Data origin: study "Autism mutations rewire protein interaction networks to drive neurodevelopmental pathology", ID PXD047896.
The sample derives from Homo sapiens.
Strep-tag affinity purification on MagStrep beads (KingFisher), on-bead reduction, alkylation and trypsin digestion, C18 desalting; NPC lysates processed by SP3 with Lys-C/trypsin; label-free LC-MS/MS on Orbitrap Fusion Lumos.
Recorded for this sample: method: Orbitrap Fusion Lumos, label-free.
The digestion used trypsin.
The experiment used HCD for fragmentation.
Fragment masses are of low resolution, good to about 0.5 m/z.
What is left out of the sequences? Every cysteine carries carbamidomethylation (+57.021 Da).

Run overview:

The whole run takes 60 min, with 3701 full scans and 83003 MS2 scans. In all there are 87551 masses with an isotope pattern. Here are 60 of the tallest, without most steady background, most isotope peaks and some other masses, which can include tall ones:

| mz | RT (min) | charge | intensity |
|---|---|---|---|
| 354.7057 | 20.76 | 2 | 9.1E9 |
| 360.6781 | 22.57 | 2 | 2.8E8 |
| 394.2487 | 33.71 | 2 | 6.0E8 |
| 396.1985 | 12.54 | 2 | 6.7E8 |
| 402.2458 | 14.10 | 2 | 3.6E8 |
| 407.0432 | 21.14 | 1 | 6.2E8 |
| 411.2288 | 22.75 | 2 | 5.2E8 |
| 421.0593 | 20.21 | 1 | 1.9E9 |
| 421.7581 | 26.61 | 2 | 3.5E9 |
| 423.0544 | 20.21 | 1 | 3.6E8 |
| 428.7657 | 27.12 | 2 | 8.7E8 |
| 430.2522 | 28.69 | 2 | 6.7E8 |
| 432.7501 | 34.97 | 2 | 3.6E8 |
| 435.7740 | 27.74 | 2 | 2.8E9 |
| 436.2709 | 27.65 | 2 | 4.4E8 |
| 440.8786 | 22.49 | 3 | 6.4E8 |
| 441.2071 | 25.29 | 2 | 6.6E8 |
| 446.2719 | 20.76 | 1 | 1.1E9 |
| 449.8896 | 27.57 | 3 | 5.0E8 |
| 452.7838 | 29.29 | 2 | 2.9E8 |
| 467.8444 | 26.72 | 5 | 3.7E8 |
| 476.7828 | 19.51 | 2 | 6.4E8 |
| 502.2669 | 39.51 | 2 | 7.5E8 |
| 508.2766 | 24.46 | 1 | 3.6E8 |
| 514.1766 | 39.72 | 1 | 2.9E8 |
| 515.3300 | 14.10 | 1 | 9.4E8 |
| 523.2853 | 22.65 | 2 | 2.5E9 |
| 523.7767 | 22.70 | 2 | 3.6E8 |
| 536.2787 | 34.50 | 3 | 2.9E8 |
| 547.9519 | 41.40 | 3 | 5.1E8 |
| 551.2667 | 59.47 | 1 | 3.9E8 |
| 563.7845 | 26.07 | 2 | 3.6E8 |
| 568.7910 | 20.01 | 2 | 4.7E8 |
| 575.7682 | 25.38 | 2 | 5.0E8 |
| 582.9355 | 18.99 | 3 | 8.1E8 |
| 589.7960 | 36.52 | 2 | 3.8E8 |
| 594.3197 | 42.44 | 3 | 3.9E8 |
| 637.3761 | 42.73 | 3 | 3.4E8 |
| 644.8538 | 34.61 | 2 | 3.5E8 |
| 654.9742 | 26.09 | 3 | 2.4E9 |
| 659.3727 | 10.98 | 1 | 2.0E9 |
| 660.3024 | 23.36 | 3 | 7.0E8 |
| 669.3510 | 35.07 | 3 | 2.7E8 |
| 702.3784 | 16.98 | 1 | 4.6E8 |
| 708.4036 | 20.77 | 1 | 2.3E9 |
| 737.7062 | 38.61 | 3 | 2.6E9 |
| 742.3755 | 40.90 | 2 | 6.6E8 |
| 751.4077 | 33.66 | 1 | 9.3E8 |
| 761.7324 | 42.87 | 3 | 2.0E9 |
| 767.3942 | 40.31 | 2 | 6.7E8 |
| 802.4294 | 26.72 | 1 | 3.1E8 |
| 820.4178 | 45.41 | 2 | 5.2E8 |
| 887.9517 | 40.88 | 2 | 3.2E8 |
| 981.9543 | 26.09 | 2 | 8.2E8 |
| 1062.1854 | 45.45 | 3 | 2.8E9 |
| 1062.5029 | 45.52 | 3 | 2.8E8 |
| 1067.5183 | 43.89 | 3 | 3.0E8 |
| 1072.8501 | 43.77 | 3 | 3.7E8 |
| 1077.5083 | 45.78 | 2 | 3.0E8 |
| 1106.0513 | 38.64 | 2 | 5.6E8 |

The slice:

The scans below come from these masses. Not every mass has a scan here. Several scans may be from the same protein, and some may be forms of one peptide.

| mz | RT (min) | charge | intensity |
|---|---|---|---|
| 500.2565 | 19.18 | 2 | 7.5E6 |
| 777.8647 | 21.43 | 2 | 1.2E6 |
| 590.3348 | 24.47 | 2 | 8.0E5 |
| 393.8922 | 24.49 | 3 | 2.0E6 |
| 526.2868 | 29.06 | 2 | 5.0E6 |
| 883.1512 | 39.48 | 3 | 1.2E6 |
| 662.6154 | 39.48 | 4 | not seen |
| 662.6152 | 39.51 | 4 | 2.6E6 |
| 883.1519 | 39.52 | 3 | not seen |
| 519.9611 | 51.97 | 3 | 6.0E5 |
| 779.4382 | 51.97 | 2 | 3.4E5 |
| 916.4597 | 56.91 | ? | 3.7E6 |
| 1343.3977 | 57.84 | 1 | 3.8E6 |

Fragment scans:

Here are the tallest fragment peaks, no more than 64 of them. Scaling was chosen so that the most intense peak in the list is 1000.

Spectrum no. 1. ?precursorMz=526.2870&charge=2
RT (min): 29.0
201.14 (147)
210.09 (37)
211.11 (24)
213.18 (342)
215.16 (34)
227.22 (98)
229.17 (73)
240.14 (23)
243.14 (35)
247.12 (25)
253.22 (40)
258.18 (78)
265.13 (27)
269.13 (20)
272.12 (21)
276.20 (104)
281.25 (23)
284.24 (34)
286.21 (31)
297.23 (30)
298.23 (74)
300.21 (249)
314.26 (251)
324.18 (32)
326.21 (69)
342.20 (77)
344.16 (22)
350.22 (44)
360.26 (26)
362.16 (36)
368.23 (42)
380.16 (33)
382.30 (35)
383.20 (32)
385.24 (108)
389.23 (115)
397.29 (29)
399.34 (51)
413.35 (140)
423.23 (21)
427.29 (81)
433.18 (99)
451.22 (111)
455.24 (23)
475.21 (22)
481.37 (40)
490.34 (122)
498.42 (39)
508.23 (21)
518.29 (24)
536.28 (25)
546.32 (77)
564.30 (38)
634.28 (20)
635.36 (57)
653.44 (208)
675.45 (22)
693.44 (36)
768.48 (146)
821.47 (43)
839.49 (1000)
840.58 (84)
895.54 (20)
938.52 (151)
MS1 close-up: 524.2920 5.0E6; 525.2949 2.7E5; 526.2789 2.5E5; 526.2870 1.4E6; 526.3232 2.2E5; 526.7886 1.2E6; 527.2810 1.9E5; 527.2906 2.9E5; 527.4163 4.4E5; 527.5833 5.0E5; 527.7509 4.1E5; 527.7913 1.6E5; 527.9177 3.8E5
Fragment ions:
mz,ion
276.20,y2
389.23,y3
490.34,y4
653.44,y5
768.48,y6
839.49,y7
938.52,y8
213.18,b2
284.24,b3
399.34,b4
258.18,y2-H2O
821.47,y7-H2O
840.58,y7 M+1
Best match: LVADYTLEK (99%)
Protein: Helicase ARIP4 (RAD54L2, Q9Y4B4)

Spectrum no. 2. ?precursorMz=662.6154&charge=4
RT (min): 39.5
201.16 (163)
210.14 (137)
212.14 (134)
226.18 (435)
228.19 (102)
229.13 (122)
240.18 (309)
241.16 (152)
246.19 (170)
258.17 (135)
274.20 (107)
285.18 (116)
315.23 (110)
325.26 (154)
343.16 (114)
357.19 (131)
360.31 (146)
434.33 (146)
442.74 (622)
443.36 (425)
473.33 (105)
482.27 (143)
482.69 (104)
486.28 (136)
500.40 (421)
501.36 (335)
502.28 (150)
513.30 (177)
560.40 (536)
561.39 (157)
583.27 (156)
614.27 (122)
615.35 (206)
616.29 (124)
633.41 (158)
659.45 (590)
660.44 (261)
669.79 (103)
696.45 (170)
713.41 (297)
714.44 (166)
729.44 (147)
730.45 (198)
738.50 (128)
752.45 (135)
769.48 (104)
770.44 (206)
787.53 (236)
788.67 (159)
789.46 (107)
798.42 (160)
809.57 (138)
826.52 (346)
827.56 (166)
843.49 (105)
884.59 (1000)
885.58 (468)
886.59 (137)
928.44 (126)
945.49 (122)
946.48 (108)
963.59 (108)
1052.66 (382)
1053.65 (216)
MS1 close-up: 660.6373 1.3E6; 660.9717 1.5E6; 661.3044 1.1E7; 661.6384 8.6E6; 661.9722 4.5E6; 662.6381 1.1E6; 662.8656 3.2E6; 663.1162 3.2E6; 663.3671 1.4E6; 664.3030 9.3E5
Fragment ions:
mz,ion
246.19,y2
360.31,y3
473.33,y4
560.40,y5
659.45,y6
787.53,y7
884.59,y8
442.74,y8^2+
1052.66,y10
258.17,b2
486.28,b4
713.41,b6
826.52,b7
963.59,b8
482.27,b8^2+
228.19,y2-H2O
770.44,y7-NH3
240.18,b2-H2O
583.27,b5-NH3
696.45,b6-NH3
357.19,b3 or b6^2+
769.48,y14^2+ or y7-H2O
798.42,b13^2+ or a7
561.39,y5 M+1
660.44,y6 M+1
714.44,b6 M+1
827.56,b7 M+1
885.58,y8 M+1
1053.65,y10 M+1
Best match: KEVENLLHFVEKEPAPQVSLNVK (99%)
Protein: Helicase ARIP4 (RAD54L2, Q9Y4B4)

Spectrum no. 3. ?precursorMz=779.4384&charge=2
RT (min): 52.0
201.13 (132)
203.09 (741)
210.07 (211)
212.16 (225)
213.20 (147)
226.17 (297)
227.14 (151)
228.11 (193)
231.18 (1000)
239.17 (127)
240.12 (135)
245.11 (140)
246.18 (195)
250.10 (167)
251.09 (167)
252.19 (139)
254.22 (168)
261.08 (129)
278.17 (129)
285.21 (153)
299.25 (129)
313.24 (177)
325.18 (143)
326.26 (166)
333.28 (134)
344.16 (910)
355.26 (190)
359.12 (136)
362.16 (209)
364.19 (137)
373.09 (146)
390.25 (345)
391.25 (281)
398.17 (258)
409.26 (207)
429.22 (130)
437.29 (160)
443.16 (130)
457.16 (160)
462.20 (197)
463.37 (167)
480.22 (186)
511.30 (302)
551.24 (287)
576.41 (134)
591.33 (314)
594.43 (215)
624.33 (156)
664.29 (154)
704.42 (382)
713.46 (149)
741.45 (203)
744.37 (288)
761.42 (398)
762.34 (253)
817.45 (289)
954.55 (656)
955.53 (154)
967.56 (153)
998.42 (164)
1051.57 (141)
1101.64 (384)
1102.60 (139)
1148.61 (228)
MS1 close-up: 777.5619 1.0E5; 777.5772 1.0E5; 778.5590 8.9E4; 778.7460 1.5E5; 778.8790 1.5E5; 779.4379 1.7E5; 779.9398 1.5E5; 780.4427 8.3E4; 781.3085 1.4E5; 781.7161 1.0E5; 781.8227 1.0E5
Fragment ions:
mz,ion
246.18,y2
333.28,y3
462.20,y4
591.33,y5
704.42,y6
817.45,y7
409.26,y7^2+
954.55,y8
1101.64,y9
231.18,b2
344.16,b3
457.16,b4
741.45,b6
967.56,b8
228.11,y2-H2O
326.26,b3-H2O
203.09,a2
429.22,a4
576.41,a5
955.53,y8 M+1
1102.60,y9 M+1
Best match: MVLLFHLIEESVK (99%)
Protein: Helicase ARIP4 (RAD54L2, Q9Y4B4)

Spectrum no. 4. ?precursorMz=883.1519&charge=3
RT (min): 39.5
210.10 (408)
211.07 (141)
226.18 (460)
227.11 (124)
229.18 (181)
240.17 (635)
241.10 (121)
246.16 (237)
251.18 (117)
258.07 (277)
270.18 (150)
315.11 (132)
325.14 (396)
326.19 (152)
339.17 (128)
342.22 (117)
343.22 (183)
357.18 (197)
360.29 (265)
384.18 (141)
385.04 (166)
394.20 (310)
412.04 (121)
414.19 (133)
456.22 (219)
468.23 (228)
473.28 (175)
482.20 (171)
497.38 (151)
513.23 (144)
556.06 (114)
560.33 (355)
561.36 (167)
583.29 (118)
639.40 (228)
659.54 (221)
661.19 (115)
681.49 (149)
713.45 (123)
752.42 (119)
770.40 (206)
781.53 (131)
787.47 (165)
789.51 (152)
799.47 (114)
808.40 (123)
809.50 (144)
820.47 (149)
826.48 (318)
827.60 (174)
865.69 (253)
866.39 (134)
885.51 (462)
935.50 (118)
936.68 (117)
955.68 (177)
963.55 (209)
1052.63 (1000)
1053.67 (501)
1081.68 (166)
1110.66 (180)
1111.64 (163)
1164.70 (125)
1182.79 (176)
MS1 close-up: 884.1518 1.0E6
The same neutral mass as scan 2, at another charge and at about the same time. The peaks in common include that scan's b8, y2, y3, y4, y5, y6, y7 and y10.
Fragment ions:
mz,ion
246.16,y2
360.29,y3
473.28,y4
560.33,y5
659.54,y6
787.47,y7
394.20,y7^2+
955.68,y9
1052.63,y10
1081.68,y19^2+
258.07,b2
713.45,b6
826.48,b7
963.55,b8
1110.66,b9
556.06,b9^2+
229.18,y2-NH3
342.22,y3-H2O
343.22,y3-NH3
240.17,b2-H2O
339.17,b3-H2O
468.23,b4-H2O
809.50,b7-NH3
789.51,b13-H2O^2+
935.50,a8
357.18,b3 or b6^2+
561.36,y5 M+1
827.60,b7 M+1
1053.67,y10 M+1
Best match: KEVENLLHFVEKEPAPQVSLNVK (99%)
Protein: Helicase ARIP4 (RAD54L2, Q9Y4B4)

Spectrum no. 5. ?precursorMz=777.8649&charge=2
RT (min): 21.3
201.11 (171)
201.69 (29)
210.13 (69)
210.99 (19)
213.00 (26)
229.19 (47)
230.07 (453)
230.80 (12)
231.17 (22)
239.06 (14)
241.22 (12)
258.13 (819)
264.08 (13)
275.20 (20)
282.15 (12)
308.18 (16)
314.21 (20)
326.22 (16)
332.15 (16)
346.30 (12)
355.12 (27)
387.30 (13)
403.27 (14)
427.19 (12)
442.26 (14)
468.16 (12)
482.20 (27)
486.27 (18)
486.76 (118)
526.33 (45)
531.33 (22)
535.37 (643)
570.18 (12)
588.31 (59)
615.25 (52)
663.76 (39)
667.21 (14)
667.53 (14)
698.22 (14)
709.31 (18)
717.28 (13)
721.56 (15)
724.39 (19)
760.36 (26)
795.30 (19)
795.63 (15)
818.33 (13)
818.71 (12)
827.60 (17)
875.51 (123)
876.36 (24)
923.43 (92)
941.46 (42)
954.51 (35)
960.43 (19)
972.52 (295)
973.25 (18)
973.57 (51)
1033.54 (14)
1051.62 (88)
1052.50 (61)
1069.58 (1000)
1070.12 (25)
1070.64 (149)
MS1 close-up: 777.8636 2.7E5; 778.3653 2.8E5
Fragment ions:
mz,ion
531.33,y5
588.31,y6
875.51,y9
972.52,y10
486.76,y10^2+
1069.58,y11
535.37,y11^2+
615.25,y12^2+
663.76,y13^2+
229.19,b2
258.13,y2-NH3
954.51,y10-H2O
1051.62,y11-H2O
526.33,y11-H2O^2+
201.11,a2
876.36,y9 M+1
Best match: EVPCPPGTEGQGAQK (99%)
Protein: Helicase ARIP4 (RAD54L2, Q9Y4B4)

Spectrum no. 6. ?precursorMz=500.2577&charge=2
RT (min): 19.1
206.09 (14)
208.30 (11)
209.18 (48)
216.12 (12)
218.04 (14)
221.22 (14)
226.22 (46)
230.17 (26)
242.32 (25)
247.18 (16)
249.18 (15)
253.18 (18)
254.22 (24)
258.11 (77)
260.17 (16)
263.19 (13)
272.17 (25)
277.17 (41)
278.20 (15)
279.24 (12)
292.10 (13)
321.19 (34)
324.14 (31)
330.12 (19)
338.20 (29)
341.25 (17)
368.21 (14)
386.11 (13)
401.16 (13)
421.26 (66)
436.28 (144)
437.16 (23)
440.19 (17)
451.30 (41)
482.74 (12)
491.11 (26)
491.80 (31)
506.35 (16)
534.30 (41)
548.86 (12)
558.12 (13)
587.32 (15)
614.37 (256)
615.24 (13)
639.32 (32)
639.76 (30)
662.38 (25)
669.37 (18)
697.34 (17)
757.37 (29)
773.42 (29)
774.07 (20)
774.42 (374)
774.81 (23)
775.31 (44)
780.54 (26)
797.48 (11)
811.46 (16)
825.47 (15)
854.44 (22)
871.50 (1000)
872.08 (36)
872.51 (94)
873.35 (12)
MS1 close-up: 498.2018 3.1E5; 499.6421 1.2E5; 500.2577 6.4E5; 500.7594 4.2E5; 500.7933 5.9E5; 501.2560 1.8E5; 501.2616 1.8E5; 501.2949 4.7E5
Fragment ions:
mz,ion
338.20,y2
451.30,y3
614.37,y4
774.42,y5
871.50,y6
436.28,y6^2+
226.22,b2
662.38,b5
321.19,y2-NH3
757.37,y5-NH3
854.44,y6-NH3
209.18,b2-NH3
615.24,y4 M+1
Best match: KPCYIYR (99%)
Protein: Helicase ARIP4 (RAD54L2, Q9Y4B4)

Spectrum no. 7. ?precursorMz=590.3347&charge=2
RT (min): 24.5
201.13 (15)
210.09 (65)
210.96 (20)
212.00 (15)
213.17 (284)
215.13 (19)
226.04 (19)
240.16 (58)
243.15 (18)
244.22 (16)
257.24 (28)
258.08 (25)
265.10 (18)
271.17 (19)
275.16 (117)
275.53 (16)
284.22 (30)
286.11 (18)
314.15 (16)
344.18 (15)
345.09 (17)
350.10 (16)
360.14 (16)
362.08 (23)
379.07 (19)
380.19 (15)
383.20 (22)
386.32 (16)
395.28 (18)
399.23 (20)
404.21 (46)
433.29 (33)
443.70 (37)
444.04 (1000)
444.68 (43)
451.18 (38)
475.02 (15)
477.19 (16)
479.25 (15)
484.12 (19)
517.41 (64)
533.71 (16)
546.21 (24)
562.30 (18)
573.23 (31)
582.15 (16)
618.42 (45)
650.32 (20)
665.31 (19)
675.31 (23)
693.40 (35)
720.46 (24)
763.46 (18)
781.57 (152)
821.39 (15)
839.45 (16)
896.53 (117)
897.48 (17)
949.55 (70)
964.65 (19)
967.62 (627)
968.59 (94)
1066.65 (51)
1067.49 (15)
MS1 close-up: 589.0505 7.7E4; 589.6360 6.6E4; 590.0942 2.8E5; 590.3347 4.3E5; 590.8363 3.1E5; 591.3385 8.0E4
Compared with scan 1, the neutral mass is about 128.10 Da heavier. The peaks in common include that scan's b2, b3 and b4. Shifted by that mass: that scan's y2 to 404.21 (y3 here), y3 to 517.41 (y4 here), y4 to 618.42 (y5 here), y5 to 781.57 (y6 here), y6 to 896.53 (y7 here).
Fragment ions:
mz,ion
275.16,y2
404.21,y3
517.41,y4
618.42,y5
781.57,y6
896.53,y7
967.62,y8
1066.65,y9
213.17,b2
284.22,b3
399.23,b4
257.24,y2-H2O
949.55,y8-H2O
897.48,y7 M+1
968.59,y8 M+1
1067.49,y9 M+1
Best match: LVADYTLEKK (99%)
Protein: Helicase ARIP4 (RAD54L2, Q9Y4B4)

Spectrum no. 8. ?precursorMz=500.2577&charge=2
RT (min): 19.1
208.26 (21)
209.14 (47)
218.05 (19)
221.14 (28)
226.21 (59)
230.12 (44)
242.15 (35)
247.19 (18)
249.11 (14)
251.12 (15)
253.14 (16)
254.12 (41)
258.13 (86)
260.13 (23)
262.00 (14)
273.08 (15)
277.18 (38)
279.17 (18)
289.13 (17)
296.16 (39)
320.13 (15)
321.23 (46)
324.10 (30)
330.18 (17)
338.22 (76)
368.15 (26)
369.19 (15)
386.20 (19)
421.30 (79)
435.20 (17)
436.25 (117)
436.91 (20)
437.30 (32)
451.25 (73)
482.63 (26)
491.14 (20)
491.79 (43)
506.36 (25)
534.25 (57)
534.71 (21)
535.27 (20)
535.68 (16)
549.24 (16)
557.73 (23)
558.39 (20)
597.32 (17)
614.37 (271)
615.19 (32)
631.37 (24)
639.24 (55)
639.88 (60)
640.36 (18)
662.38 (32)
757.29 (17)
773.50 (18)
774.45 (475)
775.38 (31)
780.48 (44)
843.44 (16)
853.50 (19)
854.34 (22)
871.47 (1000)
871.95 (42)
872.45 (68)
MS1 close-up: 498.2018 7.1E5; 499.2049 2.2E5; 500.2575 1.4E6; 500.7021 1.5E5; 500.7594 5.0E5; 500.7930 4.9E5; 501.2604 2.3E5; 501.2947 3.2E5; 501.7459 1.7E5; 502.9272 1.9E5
Same precursor as scan 6 and at about the same time. The peaks in common include that scan's b2, b5, y2, y3, y4, y5, y6 and y6^2+.
Fragment ions:
mz,ion
338.22,y2
451.25,y3
614.37,y4
774.45,y5
871.47,y6
436.25,y6^2+
226.21,b2
662.38,b5
321.23,y2-NH3
854.34,y6-NH3
208.26,b2-H2O
209.14,b2-NH3
368.15,b3-H2O
615.19,y4 M+1
775.38,y5 M+1
Best match: KPCYIYR (99%)
Protein: Helicase ARIP4 (RAD54L2, Q9Y4B4)

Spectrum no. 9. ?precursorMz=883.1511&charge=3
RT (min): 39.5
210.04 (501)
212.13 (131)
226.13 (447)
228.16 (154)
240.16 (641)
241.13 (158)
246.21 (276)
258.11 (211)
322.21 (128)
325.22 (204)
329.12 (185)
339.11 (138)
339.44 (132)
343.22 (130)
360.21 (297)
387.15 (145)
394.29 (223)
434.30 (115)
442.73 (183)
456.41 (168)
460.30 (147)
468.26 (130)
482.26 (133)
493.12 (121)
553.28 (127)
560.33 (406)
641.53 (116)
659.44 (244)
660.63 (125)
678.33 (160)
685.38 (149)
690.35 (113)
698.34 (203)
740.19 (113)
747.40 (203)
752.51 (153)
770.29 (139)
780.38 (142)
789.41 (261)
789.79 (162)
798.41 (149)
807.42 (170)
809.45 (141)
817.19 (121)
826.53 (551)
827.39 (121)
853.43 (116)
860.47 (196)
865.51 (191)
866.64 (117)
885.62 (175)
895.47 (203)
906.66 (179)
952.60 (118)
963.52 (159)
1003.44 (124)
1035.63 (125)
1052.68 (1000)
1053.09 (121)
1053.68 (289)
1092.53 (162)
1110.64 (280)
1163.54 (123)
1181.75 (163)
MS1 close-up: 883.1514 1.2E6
Same neutral mass as scan 2, in a different charge state and at about the same time. The peaks in common include that scan's b7, b8, b8^2+, y2, y3, y5, y6 and y10.
Fragment ions:
mz,ion
246.21,y2
360.21,y3
560.33,y5
659.44,y6
394.29,y7^2+
1052.68,y10
1181.75,y11
258.11,b2
826.53,b7
963.52,b8
482.26,b8^2+
1110.64,b9
798.41,b13^2+
228.16,y2-H2O
343.22,y3-NH3
240.16,b2-H2O
468.26,b4-H2O
809.45,b7-NH3
789.41,b13-H2O^2+
685.38,a6
1035.63,y10-NH3 or b18-H2O^2+
660.63,y6 M+1
827.39,b7 M+1
Best match: KEVENLLHFVEKEPAPQVSLNVK (99%)
Protein: Helicase ARIP4 (RAD54L2, Q9Y4B4)

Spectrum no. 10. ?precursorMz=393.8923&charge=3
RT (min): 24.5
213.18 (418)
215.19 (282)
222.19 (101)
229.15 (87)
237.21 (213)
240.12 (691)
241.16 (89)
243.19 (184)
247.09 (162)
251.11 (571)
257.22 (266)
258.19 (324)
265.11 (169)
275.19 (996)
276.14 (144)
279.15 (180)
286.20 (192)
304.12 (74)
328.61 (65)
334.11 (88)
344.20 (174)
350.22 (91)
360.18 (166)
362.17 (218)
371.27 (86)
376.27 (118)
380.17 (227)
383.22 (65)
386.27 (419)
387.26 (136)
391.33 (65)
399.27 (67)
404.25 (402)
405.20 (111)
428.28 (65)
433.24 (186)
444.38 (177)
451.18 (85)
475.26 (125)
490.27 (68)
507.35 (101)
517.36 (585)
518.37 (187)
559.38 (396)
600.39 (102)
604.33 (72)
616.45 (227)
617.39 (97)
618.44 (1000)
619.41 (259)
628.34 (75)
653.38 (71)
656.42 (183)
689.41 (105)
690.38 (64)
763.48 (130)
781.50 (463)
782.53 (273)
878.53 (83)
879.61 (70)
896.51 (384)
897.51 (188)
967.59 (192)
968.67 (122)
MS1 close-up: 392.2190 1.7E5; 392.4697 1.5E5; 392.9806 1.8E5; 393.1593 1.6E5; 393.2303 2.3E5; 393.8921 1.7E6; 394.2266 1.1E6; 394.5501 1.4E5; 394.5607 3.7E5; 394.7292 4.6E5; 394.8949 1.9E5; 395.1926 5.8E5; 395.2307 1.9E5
Same neutral mass as scan 7, at another charge and at about the same time. Shared peaks include that scan's b4, y2, y3, y4, y5, y6, y7 and y8.
Fragment ions:
mz,ion
275.19,y2
404.25,y3
517.36,y4
618.44,y5
781.50,y6
391.33,y6^2+
896.51,y7
967.59,y8
213.18,b2
399.27,b4
257.22,y2-H2O
258.19,y2-NH3
386.27,y3-H2O
763.48,y6-H2O
878.53,y7-H2O
444.38,b8-H2O^2+
371.27,a4
405.20,y3 M+1
518.37,y4 M+1
619.41,y5 M+1
782.53,y6 M+1
897.51,y7 M+1
968.67,y8 M+1
Best match: LVADYTLEKK (99%)
Protein: Helicase ARIP4 (RAD54L2, Q9Y4B4)

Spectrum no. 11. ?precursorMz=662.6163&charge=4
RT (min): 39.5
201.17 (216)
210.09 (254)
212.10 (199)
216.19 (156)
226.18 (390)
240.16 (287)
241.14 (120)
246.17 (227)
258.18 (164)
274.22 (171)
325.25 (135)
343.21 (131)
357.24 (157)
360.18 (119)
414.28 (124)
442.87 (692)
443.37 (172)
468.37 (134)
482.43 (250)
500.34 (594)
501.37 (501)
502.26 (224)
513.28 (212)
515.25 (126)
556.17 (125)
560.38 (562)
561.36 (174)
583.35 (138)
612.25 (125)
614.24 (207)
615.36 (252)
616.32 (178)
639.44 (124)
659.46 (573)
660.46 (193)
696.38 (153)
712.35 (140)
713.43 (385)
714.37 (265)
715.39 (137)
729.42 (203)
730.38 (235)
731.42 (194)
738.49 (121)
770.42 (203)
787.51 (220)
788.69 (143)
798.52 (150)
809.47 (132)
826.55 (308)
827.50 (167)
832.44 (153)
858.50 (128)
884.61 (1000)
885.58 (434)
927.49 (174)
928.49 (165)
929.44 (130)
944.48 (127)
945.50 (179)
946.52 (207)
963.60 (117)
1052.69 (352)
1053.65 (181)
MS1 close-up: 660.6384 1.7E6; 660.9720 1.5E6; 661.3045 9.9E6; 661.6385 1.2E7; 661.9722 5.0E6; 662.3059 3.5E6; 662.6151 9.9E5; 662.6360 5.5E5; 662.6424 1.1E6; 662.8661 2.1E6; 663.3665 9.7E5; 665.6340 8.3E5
Same neutral mass as scan 4, at another charge and at about the same time. Shared peaks include that scan's b7, b8, y2, y3, y5, y6, y7 and y10.
Fragment ions:
mz,ion
246.17,y2
360.18,y3
560.38,y5
659.46,y6
787.51,y7
884.61,y8
442.87,y8^2+
1052.69,y10
258.18,b2
357.24,b3
713.43,b6
826.55,b7
963.60,b8
482.43,b8^2+
343.21,y3-NH3
240.16,b2-H2O
696.38,b6-NH3
809.47,b7-NH3
946.52,b8-NH3
798.52,b13^2+ or a7
561.36,y5 M+1
660.46,y6 M+1
788.69,y7 M+1
827.50,b7 M+1
885.58,y8 M+1
1053.65,y10 M+1
Best match: KEVENLLHFVEKEPAPQVSLNVK (99%)
Protein: Helicase ARIP4 (RAD54L2, Q9Y4B4)

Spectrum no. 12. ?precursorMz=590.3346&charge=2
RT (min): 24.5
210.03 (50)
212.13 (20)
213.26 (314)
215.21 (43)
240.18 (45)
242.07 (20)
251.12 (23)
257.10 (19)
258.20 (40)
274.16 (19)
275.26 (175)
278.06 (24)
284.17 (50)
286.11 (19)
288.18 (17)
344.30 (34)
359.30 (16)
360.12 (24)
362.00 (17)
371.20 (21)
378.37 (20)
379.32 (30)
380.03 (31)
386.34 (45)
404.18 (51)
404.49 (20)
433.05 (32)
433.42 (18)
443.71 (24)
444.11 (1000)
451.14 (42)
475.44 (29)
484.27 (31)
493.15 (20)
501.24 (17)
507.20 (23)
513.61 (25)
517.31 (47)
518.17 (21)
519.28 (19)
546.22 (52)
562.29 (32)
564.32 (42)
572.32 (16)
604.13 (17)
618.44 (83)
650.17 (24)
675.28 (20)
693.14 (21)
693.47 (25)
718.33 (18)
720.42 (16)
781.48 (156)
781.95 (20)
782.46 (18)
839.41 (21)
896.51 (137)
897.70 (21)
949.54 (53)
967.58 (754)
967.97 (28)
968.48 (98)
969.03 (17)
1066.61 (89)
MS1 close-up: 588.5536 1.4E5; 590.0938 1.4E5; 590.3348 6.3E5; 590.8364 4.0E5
The same precursor as scan 7 and at about the same time. Recurring here: that scan's y2, y3, y4, y5, y6, y7, y8 and y9.
Fragment ions:
mz,ion
275.26,y2
404.18,y3
517.31,y4
618.44,y5
781.48,y6
896.51,y7
967.58,y8
484.27,y8^2+
1066.61,y9
213.26,b2
284.17,b3
562.29,b5
258.20,y2-NH3
386.34,y3-H2O
949.54,y8-H2O
371.20,a4
518.17,y4 M+1
897.70,y7 M+1
Best match: LVADYTLEKK (99%)
Protein: Helicase ARIP4 (RAD54L2, Q9Y4B4)

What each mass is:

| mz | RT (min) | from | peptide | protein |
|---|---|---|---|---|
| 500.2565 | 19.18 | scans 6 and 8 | KPCYIYR | RAD54L2 |
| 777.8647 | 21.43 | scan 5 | EVPCPPGTEGQGAQK | RAD54L2 |
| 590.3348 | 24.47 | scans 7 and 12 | LVADYTLEKK | RAD54L2 |
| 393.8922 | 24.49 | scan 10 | LVADYTLEKK | RAD54L2 |
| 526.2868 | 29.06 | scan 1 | LVADYTLEK | RAD54L2 |
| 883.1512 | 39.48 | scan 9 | KEVENLLHFVEKEPAPQVSLNVK | RAD54L2 |
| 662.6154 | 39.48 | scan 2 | KEVENLLHFVEKEPAPQVSLNVK | RAD54L2 |
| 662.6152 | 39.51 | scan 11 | KEVENLLHFVEKEPAPQVSLNVK | RAD54L2 |
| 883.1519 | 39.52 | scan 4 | KEVENLLHFVEKEPAPQVSLNVK | RAD54L2 |
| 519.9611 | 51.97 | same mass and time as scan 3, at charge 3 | MVLLFHLIEESVK | RAD54L2 |
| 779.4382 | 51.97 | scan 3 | MVLLFHLIEESVK | RAD54L2 |
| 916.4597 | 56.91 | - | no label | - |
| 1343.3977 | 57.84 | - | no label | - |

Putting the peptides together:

- Scans 1, 2, 3, 4, 5, 6, 7, 8, 9, 10, 11 and 12: 6 peptides of Helicase ARIP4 (RAD54L2, Q9Y4B4). These scans cover residues 723-735, 761-775, 857-873 and 901-923 of its 1467 residues.